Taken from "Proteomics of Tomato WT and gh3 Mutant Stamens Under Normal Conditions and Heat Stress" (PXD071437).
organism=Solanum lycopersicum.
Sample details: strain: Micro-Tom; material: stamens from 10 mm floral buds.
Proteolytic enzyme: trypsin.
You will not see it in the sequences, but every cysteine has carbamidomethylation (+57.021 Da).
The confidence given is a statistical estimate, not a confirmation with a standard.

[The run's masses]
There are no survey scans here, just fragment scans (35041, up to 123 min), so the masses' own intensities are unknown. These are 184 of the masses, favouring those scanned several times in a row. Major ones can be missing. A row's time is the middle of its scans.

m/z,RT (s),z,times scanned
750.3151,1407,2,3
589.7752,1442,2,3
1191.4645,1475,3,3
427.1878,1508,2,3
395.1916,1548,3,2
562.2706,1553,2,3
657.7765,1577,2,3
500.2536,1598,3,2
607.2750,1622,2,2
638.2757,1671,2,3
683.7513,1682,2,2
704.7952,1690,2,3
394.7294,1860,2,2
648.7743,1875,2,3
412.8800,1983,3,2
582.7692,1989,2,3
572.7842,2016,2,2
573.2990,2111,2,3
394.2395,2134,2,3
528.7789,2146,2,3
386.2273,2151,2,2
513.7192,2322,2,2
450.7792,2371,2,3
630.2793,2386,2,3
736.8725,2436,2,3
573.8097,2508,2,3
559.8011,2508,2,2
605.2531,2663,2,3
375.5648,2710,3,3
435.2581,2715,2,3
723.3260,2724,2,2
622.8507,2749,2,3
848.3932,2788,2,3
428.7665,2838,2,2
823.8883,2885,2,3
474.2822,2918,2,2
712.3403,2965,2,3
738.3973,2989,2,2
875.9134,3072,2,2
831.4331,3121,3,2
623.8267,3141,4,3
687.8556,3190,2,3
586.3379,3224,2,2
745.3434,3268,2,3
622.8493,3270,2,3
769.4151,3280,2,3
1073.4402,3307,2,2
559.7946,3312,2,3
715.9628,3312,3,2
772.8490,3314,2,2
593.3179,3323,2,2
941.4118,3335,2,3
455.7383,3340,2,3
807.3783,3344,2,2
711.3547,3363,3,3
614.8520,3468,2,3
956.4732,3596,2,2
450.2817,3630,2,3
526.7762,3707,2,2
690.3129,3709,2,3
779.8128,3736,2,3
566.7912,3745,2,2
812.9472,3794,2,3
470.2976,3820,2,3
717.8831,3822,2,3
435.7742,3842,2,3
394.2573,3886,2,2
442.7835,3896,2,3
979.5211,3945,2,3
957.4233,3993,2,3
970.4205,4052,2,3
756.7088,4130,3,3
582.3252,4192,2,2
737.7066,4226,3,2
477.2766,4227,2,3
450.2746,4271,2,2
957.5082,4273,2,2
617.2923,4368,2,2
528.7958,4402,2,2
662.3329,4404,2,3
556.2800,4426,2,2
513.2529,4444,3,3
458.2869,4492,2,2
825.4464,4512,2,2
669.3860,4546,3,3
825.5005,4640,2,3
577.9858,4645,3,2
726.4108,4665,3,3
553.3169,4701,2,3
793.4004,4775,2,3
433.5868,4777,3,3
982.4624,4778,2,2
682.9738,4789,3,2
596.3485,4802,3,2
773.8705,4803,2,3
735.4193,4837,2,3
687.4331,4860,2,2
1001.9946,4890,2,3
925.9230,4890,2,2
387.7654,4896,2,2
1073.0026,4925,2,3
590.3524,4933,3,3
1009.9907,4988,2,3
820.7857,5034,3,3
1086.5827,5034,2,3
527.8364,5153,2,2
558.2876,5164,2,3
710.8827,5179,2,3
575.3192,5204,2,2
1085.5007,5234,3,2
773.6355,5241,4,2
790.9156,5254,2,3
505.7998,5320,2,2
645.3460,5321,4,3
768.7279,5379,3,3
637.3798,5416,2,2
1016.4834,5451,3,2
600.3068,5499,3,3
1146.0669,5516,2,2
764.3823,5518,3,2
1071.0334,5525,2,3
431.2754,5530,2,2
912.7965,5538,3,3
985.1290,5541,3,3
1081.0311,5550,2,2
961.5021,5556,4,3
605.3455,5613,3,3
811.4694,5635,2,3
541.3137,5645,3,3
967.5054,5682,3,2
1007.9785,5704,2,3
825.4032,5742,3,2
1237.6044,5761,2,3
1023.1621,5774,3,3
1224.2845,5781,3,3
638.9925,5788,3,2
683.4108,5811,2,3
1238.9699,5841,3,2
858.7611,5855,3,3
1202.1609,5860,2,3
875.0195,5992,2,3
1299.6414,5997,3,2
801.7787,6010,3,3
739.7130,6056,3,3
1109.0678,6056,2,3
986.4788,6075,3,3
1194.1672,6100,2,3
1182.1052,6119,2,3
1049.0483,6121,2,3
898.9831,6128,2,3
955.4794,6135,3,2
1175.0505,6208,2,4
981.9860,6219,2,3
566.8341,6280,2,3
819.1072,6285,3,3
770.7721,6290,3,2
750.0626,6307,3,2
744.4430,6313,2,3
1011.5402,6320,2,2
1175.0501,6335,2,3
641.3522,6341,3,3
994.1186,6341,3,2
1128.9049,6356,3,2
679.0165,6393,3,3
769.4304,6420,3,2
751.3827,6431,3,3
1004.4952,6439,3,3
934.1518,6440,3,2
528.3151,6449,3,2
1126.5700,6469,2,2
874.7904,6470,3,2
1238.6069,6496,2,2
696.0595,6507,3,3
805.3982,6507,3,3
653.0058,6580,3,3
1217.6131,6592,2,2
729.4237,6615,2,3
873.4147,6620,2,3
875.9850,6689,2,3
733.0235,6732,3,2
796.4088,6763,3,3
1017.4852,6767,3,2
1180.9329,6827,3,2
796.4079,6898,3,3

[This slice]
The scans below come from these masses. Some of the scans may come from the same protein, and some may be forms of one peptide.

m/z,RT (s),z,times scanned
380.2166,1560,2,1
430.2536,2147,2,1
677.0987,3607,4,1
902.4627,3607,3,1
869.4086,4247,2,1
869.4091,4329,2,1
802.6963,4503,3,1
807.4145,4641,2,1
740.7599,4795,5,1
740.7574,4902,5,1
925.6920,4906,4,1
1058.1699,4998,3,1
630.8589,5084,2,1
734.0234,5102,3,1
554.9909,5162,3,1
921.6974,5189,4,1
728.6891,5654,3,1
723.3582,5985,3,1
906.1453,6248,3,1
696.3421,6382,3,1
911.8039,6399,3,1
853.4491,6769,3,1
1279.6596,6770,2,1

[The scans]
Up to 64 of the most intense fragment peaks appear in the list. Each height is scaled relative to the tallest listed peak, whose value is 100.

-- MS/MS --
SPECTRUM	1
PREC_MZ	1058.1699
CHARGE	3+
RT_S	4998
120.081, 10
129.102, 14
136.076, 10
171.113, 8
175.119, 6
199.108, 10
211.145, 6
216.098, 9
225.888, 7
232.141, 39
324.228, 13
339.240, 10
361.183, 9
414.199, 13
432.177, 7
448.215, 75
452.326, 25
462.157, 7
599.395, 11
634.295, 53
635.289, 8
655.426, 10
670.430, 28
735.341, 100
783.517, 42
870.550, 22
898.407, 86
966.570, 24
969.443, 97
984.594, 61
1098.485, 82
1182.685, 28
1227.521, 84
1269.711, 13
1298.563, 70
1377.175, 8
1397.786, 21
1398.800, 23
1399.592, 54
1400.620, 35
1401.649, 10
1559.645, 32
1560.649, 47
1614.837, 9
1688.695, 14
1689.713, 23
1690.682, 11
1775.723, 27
Likeliest peptide: KPIIFALSNPTSQSECTAEEAYTWSEGR [very strong, 99%]
What each peak is:
120.081 immonium F
136.076 immonium Y
171.113 int PT-CO
175.119 y1
199.108 int PT
211.145 int PI
216.098 y4-NH3++
232.141 y2
324.228 int PII
339.240 b3
361.183 y3
414.199 int PTSQ
448.215 y4
452.326 b4
599.395 b5
634.295 y5
670.430 b6
735.341 y6
783.517 b7
870.550 b8
898.407 y7
966.570 b9-H2O
969.443 y8
984.594 b9
1098.485 y9
1182.685 b11
1227.521 y10
1269.711 b12
1298.563 y11
1397.786 b13
1398.800 b13 M+1
1559.645 y13
1560.649 y13 M+1
1688.695 y14
1775.723 y15

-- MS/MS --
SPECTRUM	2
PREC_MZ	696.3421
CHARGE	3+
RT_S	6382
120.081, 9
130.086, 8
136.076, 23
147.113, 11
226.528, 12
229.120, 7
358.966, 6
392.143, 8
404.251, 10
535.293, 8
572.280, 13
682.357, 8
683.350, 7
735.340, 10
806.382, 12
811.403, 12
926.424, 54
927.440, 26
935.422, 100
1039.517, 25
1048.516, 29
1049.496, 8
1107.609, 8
Likeliest peptide: TRGQEYAELLDEFMSAVK [very strong, 99%]
What each peak is:
120.081 immonium F
130.086 y1-NH3
136.076 immonium Y
147.113 y1
229.120 int LD
392.143 int DEF
404.251 y4
535.293 y5
572.280 b5
682.357 y6
735.340 b6
806.382 b7
811.403 y7
926.424 y8
935.422 b8
1039.517 y9
1048.516 b9

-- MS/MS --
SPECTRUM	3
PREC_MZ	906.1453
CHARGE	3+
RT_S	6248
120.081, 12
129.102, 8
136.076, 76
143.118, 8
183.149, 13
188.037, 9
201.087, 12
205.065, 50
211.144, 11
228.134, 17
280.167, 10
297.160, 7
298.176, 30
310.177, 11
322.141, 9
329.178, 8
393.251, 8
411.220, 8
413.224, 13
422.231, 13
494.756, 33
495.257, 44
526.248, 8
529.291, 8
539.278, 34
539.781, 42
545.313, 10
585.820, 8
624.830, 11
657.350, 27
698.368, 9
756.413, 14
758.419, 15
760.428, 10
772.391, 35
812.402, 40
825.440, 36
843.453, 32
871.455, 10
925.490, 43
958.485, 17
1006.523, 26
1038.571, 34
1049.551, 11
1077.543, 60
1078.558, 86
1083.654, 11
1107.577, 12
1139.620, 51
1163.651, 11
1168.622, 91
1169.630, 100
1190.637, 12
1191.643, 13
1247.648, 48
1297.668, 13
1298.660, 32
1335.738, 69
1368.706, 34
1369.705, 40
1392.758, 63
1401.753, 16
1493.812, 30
Likeliest peptide: RCIVQVSYAIGVAEPLSVFVDTYK picked at isotope +2 [very strong, 99%]
What each peak is:
120.081 immonium F
129.102 y1-H2O
136.076 immonium Y
183.149 int PL-CO
201.087 int AE
211.144 int PL
228.134 int VQ
280.167 int PLS-H2O
298.176 int PLS
310.177 y2
322.141 int SYA
329.178 b5++
411.220 y3
413.224 b7-H2O++
422.231 b7++
494.756 b8-H2O++
495.257 b8-H2O++ M+1
526.248 y4
529.291 b4
539.278 b9++
539.781 b9++ M+1
657.350 b5
756.413 b6
772.391 y6
825.440 b7-H2O
843.453 b7
871.455 y7
958.485 y8
1006.523 b8
1049.551 a9
1077.543 b9
1168.622 y10
1169.630 y10 M+1
1190.637 b10
1191.643 b10 M+1
1247.648 b11
1297.668 y11
1298.660 y11 M+1
1368.706 y12
1369.705 y12 M+1

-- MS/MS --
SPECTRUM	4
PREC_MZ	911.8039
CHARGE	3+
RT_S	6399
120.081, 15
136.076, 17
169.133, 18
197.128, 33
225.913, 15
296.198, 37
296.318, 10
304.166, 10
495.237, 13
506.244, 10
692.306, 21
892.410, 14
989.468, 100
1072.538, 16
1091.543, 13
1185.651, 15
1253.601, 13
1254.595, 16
Likeliest peptide: LLMENVEELLPVVYTPTVGEACQK picked at isotope +1 [weak, 55%]
What each peak is:
136.076 immonium Y
169.133 int PV-CO
197.128 int PV
296.198 int PVV
495.237 y9++
506.244 y4
692.306 y6
892.410 y8
989.468 y9
1253.601 y11
1254.595 y11 M+1

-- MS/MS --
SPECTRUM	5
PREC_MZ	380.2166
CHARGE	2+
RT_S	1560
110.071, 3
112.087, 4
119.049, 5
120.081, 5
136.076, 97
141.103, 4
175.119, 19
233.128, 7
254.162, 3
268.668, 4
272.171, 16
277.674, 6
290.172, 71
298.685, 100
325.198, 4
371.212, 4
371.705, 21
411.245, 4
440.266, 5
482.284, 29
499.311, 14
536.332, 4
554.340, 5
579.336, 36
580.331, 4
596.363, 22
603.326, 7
Likeliest peptide: unidentified

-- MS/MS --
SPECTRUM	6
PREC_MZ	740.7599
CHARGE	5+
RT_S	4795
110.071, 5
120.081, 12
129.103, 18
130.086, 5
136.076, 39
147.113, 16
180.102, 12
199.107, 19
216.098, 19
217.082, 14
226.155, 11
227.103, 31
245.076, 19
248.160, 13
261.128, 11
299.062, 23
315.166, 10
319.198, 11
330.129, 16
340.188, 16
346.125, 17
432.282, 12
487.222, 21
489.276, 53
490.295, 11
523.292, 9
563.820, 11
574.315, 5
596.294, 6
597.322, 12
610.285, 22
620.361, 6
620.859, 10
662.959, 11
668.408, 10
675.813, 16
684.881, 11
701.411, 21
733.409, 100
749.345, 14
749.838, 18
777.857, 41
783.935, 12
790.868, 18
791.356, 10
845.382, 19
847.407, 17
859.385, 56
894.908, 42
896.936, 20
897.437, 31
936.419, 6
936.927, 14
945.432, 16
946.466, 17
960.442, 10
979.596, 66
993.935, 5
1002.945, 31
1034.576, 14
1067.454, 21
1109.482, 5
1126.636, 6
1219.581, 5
Likeliest peptide: KPEEIGAGDQGHMFGYATDETPELM(+15.99)PLTHVLATK [very strong, 99%]
What each peak is:
110.071 immonium H
120.081 immonium F
129.103 y1-H2O
130.086 y1-NH3
136.076 immonium Y
147.113 y1
199.107 int TP
217.082 int TD
226.155 b2
227.103 int PE
245.076 int DE
248.160 y2
261.128 int LM(+15.99)
319.198 y3
340.188 int PEL
346.125 int TDE
432.282 y4
487.222 int PELM(+15.99)
489.276 y13+++
490.295 y9++
563.820 y10++
597.322 b5
610.285 b12++
620.361 y11++
668.408 y6
675.813 b13++
684.881 y12++
701.411 y13-CH4SO++
733.409 y13++
749.345 b14++
777.857 b15++
783.935 y14++
859.385 b16++
894.908 b17++
897.437 b9
936.419 b18-H2O++
936.927 b18-NH3++
945.432 b18++
979.596 y9
993.935 b19-H2O++
1002.945 b19++
1067.454 b20++
1109.482 b21-NH3++
1126.636 y10
1219.581 b12

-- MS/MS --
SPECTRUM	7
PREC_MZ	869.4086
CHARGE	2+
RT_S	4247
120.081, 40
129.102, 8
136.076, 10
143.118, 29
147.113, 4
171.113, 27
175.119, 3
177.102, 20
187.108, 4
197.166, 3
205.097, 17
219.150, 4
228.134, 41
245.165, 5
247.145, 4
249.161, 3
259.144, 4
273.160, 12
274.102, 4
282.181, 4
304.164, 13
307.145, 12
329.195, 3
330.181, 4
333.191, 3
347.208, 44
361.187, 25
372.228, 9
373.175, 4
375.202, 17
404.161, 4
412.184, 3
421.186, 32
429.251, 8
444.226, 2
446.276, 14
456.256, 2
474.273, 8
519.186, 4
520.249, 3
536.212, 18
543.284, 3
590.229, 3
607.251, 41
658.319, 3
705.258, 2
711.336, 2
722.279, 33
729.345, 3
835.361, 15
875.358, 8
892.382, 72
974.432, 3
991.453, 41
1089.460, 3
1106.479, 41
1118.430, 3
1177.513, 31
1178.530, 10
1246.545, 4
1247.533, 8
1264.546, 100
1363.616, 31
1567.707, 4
Likeliest peptide: GIGFVSADVGLDADNCK [very strong, 99%]
What each peak is:
120.081 immonium F
129.102 y1-H2O
143.118 a2
147.113 y1
171.113 b2
177.102 int GF-CO
187.108 int VS
205.097 int GF
219.150 int FV-CO
228.134 b3
247.145 int FV
274.102 int SAD
304.164 int GFV
307.145 y2
347.208 a4
373.175 int VSAD
375.202 b4
404.161 y3-NH3
421.186 y3
446.276 a5
456.256 b5-H2O
474.273 b5
519.186 y4-NH3
536.212 y4
590.229 y5-NH3
607.251 y5
705.258 y6-NH3
722.279 y6
835.361 y7
875.358 y8-NH3
892.382 y8
974.432 y9-NH3
991.453 y9
1089.460 y10-NH3
1106.479 y10
1177.513 y11
1246.545 y12-H2O
1247.533 y12-NH3
1264.546 y12
1363.616 y13
1567.707 y15

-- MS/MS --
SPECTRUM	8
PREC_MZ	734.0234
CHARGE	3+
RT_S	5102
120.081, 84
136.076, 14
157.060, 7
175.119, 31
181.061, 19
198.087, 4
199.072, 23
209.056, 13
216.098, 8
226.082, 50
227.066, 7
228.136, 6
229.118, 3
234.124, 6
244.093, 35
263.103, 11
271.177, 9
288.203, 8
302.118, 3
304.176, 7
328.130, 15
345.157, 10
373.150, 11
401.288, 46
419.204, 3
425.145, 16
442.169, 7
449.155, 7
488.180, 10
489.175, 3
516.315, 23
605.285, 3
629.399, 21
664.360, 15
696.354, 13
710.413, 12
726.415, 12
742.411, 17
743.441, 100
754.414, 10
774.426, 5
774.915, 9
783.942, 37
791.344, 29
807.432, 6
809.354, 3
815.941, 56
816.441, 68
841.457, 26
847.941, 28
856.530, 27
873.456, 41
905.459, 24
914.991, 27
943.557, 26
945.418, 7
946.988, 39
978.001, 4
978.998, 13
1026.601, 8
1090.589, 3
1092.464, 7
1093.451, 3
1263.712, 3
Likeliest peptide: ENFDFRPGM(+15.99)M(+15.99)SINLDLLR [very strong, 99%]
What each peak is:
120.081 immonium F
175.119 y1
216.098 a2
226.082 b2-H2O
227.066 b2-NH3
228.136 int IN
229.118 int LD
244.093 b2
263.103 int FD
271.177 y2-NH3
288.203 y2
302.118 int PGM(+15.99)
304.176 int FR
373.150 b3-H2O
401.288 y3
419.204 int DFR
449.155 int PGM(+15.99)M(+15.99)
488.180 b4-H2O
516.315 y4
629.399 y5
664.360 y12-CH4SO++
696.354 y12++
726.415 y6-NH3
743.441 y6
791.344 b6-H2O
809.354 b6
815.941 y14-CH4SO++
816.441 y14-CH4SO++ M+1
847.941 y14++
856.530 y7
873.456 y15-CH4SO++
905.459 y15++
943.557 y8
945.418 b8-H2O
946.988 y16-CH4SO++
978.998 y16++
1026.601 y9-CH4SO
1090.589 y9
1092.464 b9-H2O
1093.451 b9-NH3

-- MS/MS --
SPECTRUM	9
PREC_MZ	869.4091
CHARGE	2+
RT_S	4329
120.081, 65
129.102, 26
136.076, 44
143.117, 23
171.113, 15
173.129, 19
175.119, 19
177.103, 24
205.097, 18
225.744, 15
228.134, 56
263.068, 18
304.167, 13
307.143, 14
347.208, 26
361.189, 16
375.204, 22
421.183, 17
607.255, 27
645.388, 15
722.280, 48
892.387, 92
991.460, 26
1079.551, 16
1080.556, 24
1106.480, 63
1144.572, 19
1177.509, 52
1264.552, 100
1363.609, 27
Same precursor as scan 7. The peaks in common include that scan's y5, y6, y8, y9, y10, y11, y12 and y13.
Likeliest peptide: GIGFVSADVGLDADNCK [very strong, 99%]
What each peak is:
120.081 immonium F
129.102 y1-H2O
143.117 a2
171.113 b2
177.103 int GF-CO
205.097 int GF
228.134 b3
304.167 int GFV
307.143 y2
347.208 a4
375.204 b4
421.183 y3
607.255 y5
722.280 y6
892.387 y8
991.460 y9
1106.480 y10
1177.509 y11
1264.552 y12
1363.609 y13

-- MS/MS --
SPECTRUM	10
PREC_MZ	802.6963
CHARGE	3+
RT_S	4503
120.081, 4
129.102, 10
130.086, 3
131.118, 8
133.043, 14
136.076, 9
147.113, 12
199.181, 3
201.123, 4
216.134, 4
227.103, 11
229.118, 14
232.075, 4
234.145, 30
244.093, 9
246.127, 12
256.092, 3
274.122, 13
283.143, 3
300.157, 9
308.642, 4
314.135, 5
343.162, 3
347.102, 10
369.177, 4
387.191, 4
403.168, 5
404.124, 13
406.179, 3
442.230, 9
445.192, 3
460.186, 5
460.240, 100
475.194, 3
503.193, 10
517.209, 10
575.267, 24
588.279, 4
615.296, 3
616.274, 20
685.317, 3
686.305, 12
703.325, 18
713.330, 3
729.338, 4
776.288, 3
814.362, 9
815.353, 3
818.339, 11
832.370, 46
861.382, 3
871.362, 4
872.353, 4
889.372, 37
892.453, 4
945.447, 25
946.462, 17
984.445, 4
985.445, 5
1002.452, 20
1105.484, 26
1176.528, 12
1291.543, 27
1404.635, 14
Likeliest peptide: LCDQVSDAILDACLEQDPESK [very strong, 99%]
What each peak is:
129.102 y1-H2O
130.086 y1-NH3
133.043 immonium C(cam)
147.113 y1
201.123 int LD-CO
216.134 y2-H2O
227.103 int PE
229.118 int LD
232.075 int AC
234.145 y2
244.093 int DQ
246.127 a2
274.122 b2
300.157 int DAI
314.135 int PES
343.162 y6-H2O++
347.102 int DAC
387.191 int SDAI
404.124 int CDQ
442.230 y4-H2O
460.186 int LDAC
460.240 y4
503.193 int CDQV
517.209 b4
575.267 y5
588.279 a5
616.274 b5
685.317 y6-H2O
686.305 y6-NH3
703.325 y6
814.362 y7-H2O
818.339 b7
832.370 y7
861.382 a8
871.362 b8-H2O
872.353 b8-NH3
889.372 b8
945.447 y8
984.445 b9-H2O
1002.452 b9
1105.484 y9
1176.528 y10
1291.543 y11
1404.635 y12

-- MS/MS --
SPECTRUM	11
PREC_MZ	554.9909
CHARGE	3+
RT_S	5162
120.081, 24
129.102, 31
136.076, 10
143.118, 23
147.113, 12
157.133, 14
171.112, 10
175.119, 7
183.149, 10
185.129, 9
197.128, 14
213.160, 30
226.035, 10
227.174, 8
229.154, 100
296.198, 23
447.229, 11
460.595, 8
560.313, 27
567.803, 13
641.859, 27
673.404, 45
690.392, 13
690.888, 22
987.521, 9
Likeliest peptide: GLLPPVVFSHELQVK [strong, 90%]
What each peak is:
120.081 immonium F
129.102 y1-H2O
143.118 a2
147.113 y1
171.112 b2
197.128 int PV
227.174 int LL
229.154 y2-NH3
296.198 int PVV
460.595 y12+++
641.859 y11++
690.392 y12++
987.521 y8

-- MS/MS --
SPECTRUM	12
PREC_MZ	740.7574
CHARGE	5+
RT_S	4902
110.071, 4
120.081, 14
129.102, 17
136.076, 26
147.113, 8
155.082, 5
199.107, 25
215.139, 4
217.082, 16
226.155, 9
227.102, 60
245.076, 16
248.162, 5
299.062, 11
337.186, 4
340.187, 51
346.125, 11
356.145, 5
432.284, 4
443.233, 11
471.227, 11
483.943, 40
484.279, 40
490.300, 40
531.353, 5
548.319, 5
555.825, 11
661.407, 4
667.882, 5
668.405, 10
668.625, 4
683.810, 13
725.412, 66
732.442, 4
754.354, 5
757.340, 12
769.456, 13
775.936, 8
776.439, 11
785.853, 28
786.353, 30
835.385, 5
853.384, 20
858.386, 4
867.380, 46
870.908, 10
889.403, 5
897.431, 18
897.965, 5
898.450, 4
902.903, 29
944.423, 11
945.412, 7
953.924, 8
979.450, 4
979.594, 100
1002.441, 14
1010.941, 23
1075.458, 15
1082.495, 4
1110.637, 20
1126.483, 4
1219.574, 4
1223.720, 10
The same precursor as scan 6, but 2 min later. A modification may sit on another residue here, which would move the fragments between the two sites. Recurring here: that scan's b9, b12, y1, y2, y4, y6, y9 and y9++.
Likeliest peptide: KPEEIGAGDQGHM(+15.99)FGYATDETPELMPLTHVLATK [very strong, 99%]
What each peak is:
110.071 immonium H
120.081 immonium F
129.102 y1-H2O
136.076 immonium Y
147.113 y1
199.107 int TP
215.139 int LT
217.082 int TD
226.155 b2
227.102 int PE
245.076 int DE
248.162 y2
337.186 b3-H2O
340.187 int PEL
346.125 int TDE
356.145 int PEE
432.284 y4
443.233 int MPLT
471.227 int PELM
483.943 y13+++
484.279 y13+++ M+1
490.300 y9++
531.353 y5
548.319 int PLTHV
555.825 y10++
661.407 int PLTHVL
667.882 y12-H2O++
668.405 y6
683.810 b13++
725.412 y13++
757.340 b14++
769.456 y7
775.936 y14++
776.439 y14++ M+1
785.853 b15++
786.353 b15++ M+1
858.386 b16-H2O++
867.380 b16++
897.431 b9
897.965 y16++
902.903 b17++
944.423 b18-H2O++
979.594 y9
1010.941 b19++
1075.458 b20++
1110.637 y10
1219.574 b12
1223.720 y11

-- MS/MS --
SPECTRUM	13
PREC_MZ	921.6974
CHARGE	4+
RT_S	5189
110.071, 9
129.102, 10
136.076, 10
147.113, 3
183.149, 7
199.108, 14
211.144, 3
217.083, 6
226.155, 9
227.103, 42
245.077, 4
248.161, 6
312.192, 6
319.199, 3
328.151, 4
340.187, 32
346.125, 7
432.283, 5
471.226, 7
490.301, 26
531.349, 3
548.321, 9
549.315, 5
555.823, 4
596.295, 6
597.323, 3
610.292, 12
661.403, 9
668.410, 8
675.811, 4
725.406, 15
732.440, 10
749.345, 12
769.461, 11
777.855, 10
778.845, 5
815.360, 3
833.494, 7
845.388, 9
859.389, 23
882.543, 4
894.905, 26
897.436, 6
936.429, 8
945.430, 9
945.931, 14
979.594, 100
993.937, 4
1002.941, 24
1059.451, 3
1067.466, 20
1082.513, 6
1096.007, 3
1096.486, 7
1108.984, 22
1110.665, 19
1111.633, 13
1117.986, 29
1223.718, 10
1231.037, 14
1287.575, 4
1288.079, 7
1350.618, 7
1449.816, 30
Compared with scan 12, the neutral mass is about 15.99 Da lighter. Recurring here: scan 12's y5, y6, y7, y9, y9++, y10++, y11 and y13++. Moved by the same mass, divided by the ion's charge: scan 12's b13++ to 675.811, b14++ to 749.345, b15++ to 777.855, b16++ to 859.389, b17++ to 894.905.
Likeliest peptide: KPEEIGAGDQGHMFGYATDETPELMPLTHVLATK [very strong, 99%]
What each peak is:
110.071 immonium H
129.102 y1-H2O
136.076 immonium Y
147.113 y1
183.149 int PL-CO
199.108 int TP
211.144 int PL
217.083 int TD
226.155 b2
227.103 int PE
245.077 int DE
248.161 y2
312.192 int PLT
319.199 y3
328.151 int ETP
340.187 int PEL
346.125 int TDE
432.283 y4
471.226 int PELM
490.301 y9++
531.349 y5
548.321 int PLTHV
555.823 y10++
597.323 b5
610.292 b12++
661.403 int PLTHVL
668.410 y6
675.811 b13++
725.406 y13++
749.345 b14++
769.461 y7
777.855 b15++
859.389 b16++
882.543 y8
894.905 b17++
897.436 b9
936.429 b18-H2O++
945.430 b18++
945.931 b18++ M+1
979.594 y9
993.937 b19-H2O++
1002.941 b19++
1067.466 b20++
1082.513 b11
1108.984 b21-H2O++
1117.986 b21++
1223.718 y11
1231.037 b23++
1287.575 b24++
1288.079 b24++ M+1
1350.618 b13
1449.816 y13

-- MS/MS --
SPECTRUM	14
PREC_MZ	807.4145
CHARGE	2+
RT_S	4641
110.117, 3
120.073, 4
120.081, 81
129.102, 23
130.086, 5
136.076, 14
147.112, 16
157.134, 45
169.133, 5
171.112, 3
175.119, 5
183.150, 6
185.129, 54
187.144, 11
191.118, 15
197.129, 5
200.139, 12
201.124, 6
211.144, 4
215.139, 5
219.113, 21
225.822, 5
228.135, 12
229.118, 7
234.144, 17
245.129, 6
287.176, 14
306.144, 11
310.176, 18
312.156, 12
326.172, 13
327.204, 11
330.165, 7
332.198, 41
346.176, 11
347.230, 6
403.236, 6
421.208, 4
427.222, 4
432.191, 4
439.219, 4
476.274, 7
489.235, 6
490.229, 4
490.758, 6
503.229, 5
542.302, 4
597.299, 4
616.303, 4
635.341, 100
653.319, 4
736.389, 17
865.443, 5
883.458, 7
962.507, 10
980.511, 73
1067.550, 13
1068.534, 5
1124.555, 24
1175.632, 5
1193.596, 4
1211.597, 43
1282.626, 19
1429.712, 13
Likeliest peptide: AIFASGSPFTPVEYK [very strong, 99%]
What each peak is:
120.081 immonium F
129.102 y1-H2O
130.086 y1-NH3
136.076 immonium Y
147.112 y1
157.134 a2
169.133 int PV-CO
185.129 b2
191.118 int FA-CO
197.129 int PV
201.124 int VE-CO
219.113 int FA
229.118 int VE
245.129 int PF
306.144 int FAS
310.176 y2
326.172 int PVE
332.198 b3
346.176 int PFT
403.236 b4
421.208 y3-H2O
427.222 int TPVE
439.219 y3
489.235 int PVEY
490.758 y8++
542.302 int PFTPV
597.299 y11-H2O++
616.303 b7-H2O
635.341 y5
736.389 y6
865.443 y7-H2O
883.458 y7
962.507 y8-H2O
980.511 y8
1067.550 y9
1124.555 y10
1193.596 y11-H2O
1211.597 y11
1282.626 y12
1429.712 y13

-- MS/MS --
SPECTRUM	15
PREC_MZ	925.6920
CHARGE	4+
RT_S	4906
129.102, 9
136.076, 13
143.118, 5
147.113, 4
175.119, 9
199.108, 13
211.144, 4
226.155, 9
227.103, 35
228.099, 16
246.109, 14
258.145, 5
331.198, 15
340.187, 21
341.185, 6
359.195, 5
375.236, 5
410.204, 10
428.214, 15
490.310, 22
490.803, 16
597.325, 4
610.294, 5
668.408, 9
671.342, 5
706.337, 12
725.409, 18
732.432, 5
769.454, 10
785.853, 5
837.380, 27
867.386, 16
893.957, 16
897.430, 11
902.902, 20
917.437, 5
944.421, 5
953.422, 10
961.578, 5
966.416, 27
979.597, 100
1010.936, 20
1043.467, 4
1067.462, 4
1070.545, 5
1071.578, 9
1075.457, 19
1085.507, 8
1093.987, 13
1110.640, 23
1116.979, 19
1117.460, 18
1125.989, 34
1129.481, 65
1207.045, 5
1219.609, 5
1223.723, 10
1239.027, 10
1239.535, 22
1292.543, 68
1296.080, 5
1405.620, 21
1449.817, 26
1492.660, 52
Same neutral mass as scan 12, at another charge and at about the same time. Shared peaks include that scan's y1, y6, y7, y9, y9++, y10, y11 and y13++.
Likeliest peptide: KPEEIGAGDQGHM(+15.99)FGYATDETPELMPLTHVLATK [strong, 90%]
What each peak is:
129.102 y1-H2O
136.076 immonium Y
147.113 y1
199.108 int TP
211.144 int PL
226.155 b2
227.103 int PE
340.187 int PEL
490.310 y9++
597.325 b5
610.294 b12++
668.408 y6
725.409 y13++
769.454 y7
785.853 b15++
867.386 b16++
897.430 b9
902.902 b17++
944.421 b18-H2O++
953.422 b18++
961.578 y9-H2O
979.597 y9
1010.936 b19++
1075.457 b20++
1110.640 y10
1116.979 b21-H2O++
1117.460 b21-NH3++
1125.989 b21++
1223.723 y11
1239.027 b23++
1239.535 b23++ M+1
1449.817 y13
Looks chimeric with: STGISLYYEMTDDSLR, 2+, precursor 925.92. Ions: y1 175.119, b3 246.109, b4 359.195, y3 375.236, y6 706.337, y7 837.380, y8 966.416, y9 1129.481, y10 1292.543, y12 1492.660

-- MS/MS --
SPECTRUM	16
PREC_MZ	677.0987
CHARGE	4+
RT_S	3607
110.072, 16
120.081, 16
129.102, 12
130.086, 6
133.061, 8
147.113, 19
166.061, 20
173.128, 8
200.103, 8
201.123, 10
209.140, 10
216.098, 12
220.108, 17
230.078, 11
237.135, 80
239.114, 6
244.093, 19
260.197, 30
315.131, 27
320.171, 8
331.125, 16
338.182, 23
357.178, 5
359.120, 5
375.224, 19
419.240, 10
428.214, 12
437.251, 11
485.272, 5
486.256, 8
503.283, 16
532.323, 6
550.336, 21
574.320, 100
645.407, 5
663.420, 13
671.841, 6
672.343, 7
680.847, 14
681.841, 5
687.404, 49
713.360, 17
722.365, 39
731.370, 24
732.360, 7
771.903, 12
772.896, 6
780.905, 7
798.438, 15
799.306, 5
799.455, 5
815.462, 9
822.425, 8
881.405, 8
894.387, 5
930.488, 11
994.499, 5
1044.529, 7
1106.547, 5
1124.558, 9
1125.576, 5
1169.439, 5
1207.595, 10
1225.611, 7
Likeliest peptide: VHTVLISTQHDETVTNDQIAQDLK [very strong, 99%]
What each peak is:
110.072 immonium H
129.102 y1-H2O
130.086 y1-NH3
147.113 y1
173.128 int TV-CO
200.103 int AQ
201.123 int TV
209.140 a2
216.098 int TN
230.078 int ND
237.135 b2
239.114 int HT
244.093 int DQ
260.197 y2
315.131 int AQD
320.171 b3-H2O
331.125 int TND
338.182 b3
357.178 int DQI
375.224 y3
419.240 b4-H2O
428.214 int DQIA
437.251 b4
485.272 y4-H2O
486.256 y4-NH3
503.283 y4
532.323 b5-H2O
550.336 b5
574.320 y5
645.407 b6-H2O
663.420 b6
671.841 b12-H2O++
672.343 b12-H2O++ M+1
680.847 b12++
687.404 y6
722.365 b13-H2O++
731.370 b13++
771.903 b14-H2O++
780.905 b14++
798.438 y7-NH3
815.462 y7
822.425 b15-H2O++
930.488 y8
1044.529 y9

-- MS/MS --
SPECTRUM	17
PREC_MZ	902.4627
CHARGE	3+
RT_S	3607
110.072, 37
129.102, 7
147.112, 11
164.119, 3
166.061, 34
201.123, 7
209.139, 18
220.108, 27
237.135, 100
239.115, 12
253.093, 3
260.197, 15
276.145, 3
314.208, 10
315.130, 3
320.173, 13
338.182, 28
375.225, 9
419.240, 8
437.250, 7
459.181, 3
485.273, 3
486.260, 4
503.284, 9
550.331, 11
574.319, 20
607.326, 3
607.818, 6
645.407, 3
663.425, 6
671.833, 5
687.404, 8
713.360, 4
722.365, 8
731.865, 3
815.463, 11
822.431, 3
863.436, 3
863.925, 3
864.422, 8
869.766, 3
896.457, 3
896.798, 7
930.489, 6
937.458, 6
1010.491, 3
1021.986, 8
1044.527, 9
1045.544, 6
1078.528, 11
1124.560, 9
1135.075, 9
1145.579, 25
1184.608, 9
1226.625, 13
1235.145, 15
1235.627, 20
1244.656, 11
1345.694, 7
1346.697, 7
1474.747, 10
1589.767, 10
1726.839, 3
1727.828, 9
Same neutral mass as scan 16, in a different charge state and at about the same time. Shared peaks include scan 16's y2, y3, y4, y5, y6, y7, y8 and y9.
Likeliest peptide: VHTVLISTQHDETVTNDQIAQDLK [very strong, 99%]
What each peak is:
110.072 immonium H
129.102 y1-H2O
147.112 y1
201.123 int TV
209.139 a2
237.135 b2
239.115 int HT
253.093 int HD
260.197 y2
314.208 int TVL
315.130 int AQD
320.173 b3-H2O
338.182 b3
375.225 y3
419.240 b4-H2O
437.250 b4
459.181 int TNDQ
485.273 y4-H2O
486.260 y4-NH3
503.284 y4
550.331 b5
574.319 y5
607.326 b11-H2O++
607.818 b11-NH3++
645.407 b6-H2O
663.425 b6
671.833 b12-H2O++
687.404 y6
722.365 b13-H2O++
815.463 y7
822.431 b15-H2O++
863.925 y15++
896.457 parent-H2O+++
896.798 parent-NH3+++
930.489 y8
937.458 b17-NH3++
1021.986 y18++
1044.527 y9
1078.528 y19++
1135.075 y20++
1145.579 y10
1184.608 y21++
1226.625 y11-H2O
1235.145 y22++
1244.656 y11
1345.694 y12
1346.697 y12 M+1
1474.747 y13
1589.767 y14
1726.839 y15

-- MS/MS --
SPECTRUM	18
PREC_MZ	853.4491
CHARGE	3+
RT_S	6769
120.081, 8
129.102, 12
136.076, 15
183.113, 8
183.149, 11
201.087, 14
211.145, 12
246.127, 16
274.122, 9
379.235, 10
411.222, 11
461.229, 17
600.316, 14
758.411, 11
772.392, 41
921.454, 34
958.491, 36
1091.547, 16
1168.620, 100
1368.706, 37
Likeliest peptide: CIVQVSYAIGVAEPLSVFVDTYK [strong, 90%]
What each peak is:
120.081 immonium F
129.102 y1-H2O
136.076 immonium Y
183.149 int PL-CO
201.087 int AE
211.145 int PL
246.127 a2
274.122 b2
411.222 y3
600.316 b5
772.392 y6
921.454 b8
958.491 y8
1091.547 b10
1168.620 y10
1368.706 y12

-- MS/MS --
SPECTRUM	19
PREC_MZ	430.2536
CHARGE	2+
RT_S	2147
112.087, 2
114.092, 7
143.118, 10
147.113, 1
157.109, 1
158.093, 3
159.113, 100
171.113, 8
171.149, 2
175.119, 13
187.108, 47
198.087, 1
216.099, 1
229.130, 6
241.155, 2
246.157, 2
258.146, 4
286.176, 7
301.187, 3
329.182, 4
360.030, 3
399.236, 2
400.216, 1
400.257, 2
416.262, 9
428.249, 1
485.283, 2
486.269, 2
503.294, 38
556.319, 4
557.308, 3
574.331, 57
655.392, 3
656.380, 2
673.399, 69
Likeliest peptide: SVVASGLAR [very strong, 99%]
What each peak is:
112.087 immonium R-NH3
143.118 int VA-CO
157.109 y1-H2O
158.093 y1-NH3
159.113 a2
171.113 int VA
175.119 y1
187.108 b2
198.087 int ASG-H2O
216.099 int ASG
229.130 y2-NH3
246.157 y2
258.146 int VAS
286.176 b3
329.182 int ASGL
399.236 y4-NH3
416.262 y4
485.283 y5-H2O
486.269 y5-NH3
503.294 y5
556.319 y6-H2O
557.308 y6-NH3
574.331 y6
655.392 y7-H2O
673.399 y7

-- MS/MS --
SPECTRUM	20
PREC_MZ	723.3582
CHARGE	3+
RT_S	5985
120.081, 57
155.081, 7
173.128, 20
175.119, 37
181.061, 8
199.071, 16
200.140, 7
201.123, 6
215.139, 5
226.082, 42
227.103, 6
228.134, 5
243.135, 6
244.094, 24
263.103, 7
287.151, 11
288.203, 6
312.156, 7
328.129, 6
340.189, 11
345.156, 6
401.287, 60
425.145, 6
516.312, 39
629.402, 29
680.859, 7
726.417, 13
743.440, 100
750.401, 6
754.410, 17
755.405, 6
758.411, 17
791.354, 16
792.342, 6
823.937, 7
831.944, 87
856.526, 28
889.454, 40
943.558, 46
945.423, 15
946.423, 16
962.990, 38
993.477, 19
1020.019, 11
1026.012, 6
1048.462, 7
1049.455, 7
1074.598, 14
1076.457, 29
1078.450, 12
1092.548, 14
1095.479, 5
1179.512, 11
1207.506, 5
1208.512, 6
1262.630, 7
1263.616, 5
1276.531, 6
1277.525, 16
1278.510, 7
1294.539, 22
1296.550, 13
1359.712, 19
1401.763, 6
Relative to scan 8, the neutral mass is about 32.00 Da lighter. Recurring here: that scan's y1, y2, y3, y4, y5, y6, y7 and y8. Moved by the same mass, divided by the ion's charge: that scan's y14++ to 831.944, y15++ to 889.454, y16++ to 962.990.
Likeliest peptide: ENFDFRPGMMSINLDLLR [very strong, 99%]
What each peak is:
120.081 immonium F
155.081 int PG
173.128 int SI-CO
175.119 y1
200.140 int IN-CO
201.123 int SI
226.082 b2-H2O
228.134 int IN
244.094 b2
263.103 int FD
288.203 y2
401.287 y3
516.312 y4
629.402 y5
726.417 y6-NH3
743.440 y6
758.411 y13++
791.354 b6-H2O
831.944 y14++
856.526 y7
889.454 y15++
943.558 y8
945.423 b8-H2O
946.423 b8-H2O M+1
962.990 y16++
1020.019 y17++
1074.598 y9
1076.457 b9-H2O
1207.506 b10-H2O
1208.512 b10-H2O M+1
1294.539 b11-H2O
1359.712 y12

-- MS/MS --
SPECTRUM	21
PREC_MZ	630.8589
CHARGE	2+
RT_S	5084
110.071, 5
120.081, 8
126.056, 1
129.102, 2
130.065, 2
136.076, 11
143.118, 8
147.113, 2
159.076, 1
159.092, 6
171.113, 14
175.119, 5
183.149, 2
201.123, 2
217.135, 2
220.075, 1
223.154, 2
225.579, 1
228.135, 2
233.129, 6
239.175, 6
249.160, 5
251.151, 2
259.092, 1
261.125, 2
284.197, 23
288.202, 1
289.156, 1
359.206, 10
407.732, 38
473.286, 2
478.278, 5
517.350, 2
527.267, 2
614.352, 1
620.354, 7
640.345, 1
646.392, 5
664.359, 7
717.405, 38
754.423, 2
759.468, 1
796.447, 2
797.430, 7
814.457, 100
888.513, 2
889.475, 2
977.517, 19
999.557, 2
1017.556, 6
Likeliest peptide: GLIYPPFANIR [very strong, 99%]
What each peak is:
120.081 immonium F
136.076 immonium Y
143.118 a2
171.113 b2
175.119 y1
228.135 int NI
233.129 int YP-CO
261.125 int YP
284.197 b3
288.202 y2
359.206 y6++
407.732 y7++
473.286 y4
620.354 y5
640.345 int PPFANI
717.405 y6
797.430 y7-NH3
814.457 y7
977.517 y8

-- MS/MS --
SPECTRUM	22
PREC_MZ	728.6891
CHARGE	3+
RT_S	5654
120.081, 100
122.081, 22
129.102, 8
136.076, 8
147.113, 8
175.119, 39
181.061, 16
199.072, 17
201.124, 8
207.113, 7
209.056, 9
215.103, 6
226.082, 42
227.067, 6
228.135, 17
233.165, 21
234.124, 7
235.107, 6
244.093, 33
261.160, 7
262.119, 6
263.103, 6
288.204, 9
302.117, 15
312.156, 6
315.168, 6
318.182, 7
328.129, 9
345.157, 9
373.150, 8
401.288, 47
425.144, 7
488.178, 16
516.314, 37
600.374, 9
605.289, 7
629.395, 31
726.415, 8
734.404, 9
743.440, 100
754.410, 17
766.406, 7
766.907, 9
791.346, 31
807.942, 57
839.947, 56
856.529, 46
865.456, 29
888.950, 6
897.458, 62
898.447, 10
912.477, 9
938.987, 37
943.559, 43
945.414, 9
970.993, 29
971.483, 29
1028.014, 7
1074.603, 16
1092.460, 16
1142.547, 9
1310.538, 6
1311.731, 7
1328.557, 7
Compared with scan 8, the neutral mass is about 16.00 Da lighter. Recurring here: scan 8's y1, y2, y3, y4, y5, y6, y7 and y8. Moved by the same mass, divided by the ion's charge: scan 8's y9 to 1074.603, y14++ to 839.947, y15++ to 897.458, y16++ to 970.993.
Likeliest peptide: ENFDFRPGM(+15.99)MSINLDLLR [very strong, 99%]
What each peak is:
120.081 immonium F
175.119 y1
201.124 int SI
226.082 b2-H2O
227.067 b2-NH3
228.135 int IN
234.124 int NF-CO
235.107 int FD-CO
244.093 b2
262.119 int NF
263.103 int FD
288.204 y2
302.117 int PGM(+15.99)
315.168 int SIN
373.150 b3-H2O
401.288 y3
488.178 b4-H2O
516.314 y4
629.395 y5
726.415 y6-NH3
743.440 y6
766.406 y13++
766.907 y13++ M+1
791.346 b6-H2O
807.942 y14-CH4SO++
839.947 y14++
856.529 y7
865.456 y15-CH4SO++
888.950 y15-NH3++
897.458 y15++
938.987 y16-CH4SO++
943.559 y8
945.414 b8-H2O
970.993 y16++
1028.014 y17++
1074.603 y9
1092.460 b9-H2O
1310.538 b11-H2O
1328.557 b11

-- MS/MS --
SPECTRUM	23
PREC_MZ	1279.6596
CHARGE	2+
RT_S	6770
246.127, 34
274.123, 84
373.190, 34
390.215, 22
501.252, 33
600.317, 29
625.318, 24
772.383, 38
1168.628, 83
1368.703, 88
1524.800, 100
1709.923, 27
Same neutral mass as scan 18, at another charge and at about the same time. The peaks in common include that scan's b2, b5, y6, y10 and y12.
Likeliest peptide: CIVQVSYAIGVAEPLSVFVDTYK [strong, 90%]
What each peak is:
246.127 a2
274.123 b2
373.190 b3
501.252 b4
600.317 b5
625.318 y5
772.383 y6
1168.628 y10
1368.703 y12
1524.800 y14

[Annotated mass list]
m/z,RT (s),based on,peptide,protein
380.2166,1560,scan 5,unlabelled,-
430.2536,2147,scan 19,SVVASGLAR,SAM3
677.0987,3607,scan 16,VHTVLISTQHDETVTNDQIAQDLK,SAM3
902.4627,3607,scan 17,VHTVLISTQHDETVTNDQIAQDLK,SAM3
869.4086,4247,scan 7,GIGFVSADVGLDADNCK,SAM3
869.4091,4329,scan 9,GIGFVSADVGLDADNCK,SAM3
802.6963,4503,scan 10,LCDQVSDAILDACLEQDPESK,SAM3
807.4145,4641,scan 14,AIFASGSPFTPVEYK,Malic enzyme (A0A3Q7FX22)
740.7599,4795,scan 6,KPEEIGAGDQGHMFGYATDETPELM(+15.99)PLTHVLATK,SAM3
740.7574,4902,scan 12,KPEEIGAGDQGHM(+15.99)FGYATDETPELMPLTHVLATK,SAM3
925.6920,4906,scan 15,KPEEIGAGDQGHM(+15.99)FGYATDETPELMPLTHVLATK,SAM3
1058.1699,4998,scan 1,KPIIFALSNPTSQSECTAEEAYTWSEGR,Malic enzyme (A0A3Q7FX22)
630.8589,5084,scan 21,GLIYPPFANIR,Malic enzyme (A0A3Q7FX22)
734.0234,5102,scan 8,ENFDFRPGM(+15.99)M(+15.99)SINLDLLR,SAM3
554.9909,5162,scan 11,GLLPPVVFSHELQVK,Malic enzyme (A0A3Q7FX22)
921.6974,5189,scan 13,KPEEIGAGDQGHMFGYATDETPELMPLTHVLATK,SAM3
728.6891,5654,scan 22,ENFDFRPGM(+15.99)MSINLDLLR,SAM3
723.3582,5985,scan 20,ENFDFRPGMMSINLDLLR,SAM3
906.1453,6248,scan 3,RCIVQVSYAIGVAEPLSVFVDTYK picked at isotope +2,SAM3
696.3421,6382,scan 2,TRGQEYAELLDEFMSAVK,Malic enzyme (A0A3Q7FX22)
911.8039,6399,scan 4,LLMENVEELLPVVYTPTVGEACQK picked at isotope +1 (uncertain),"Malic enzyme (A0A3Q7FX22), if the peptide is right"
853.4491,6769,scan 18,CIVQVSYAIGVAEPLSVFVDTYK,SAM3
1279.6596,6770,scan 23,CIVQVSYAIGVAEPLSVFVDTYK,SAM3

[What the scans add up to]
- Scans 1, 2, 11, 14 and 21: 5 peptides of Malic enzyme (A0A3Q7FX22). These scans cover residues 1554-1568, 1728-1745, 1914-1956 and 2010-2020 of its 2066 residues. Scan 4 may belong here too.
- Scans 3, 6, 7, 8, 9, 10, 12, 13, 15, 16, 17, 18, 19, 20, 22 and 23: 8 peptides of S-adenosylmethionine synthase 3 (SAM3, P43282). These scans cover residues 19-39, 75-91, 114-147, 188-211, 292-324 and 339-356 of its 390 residues.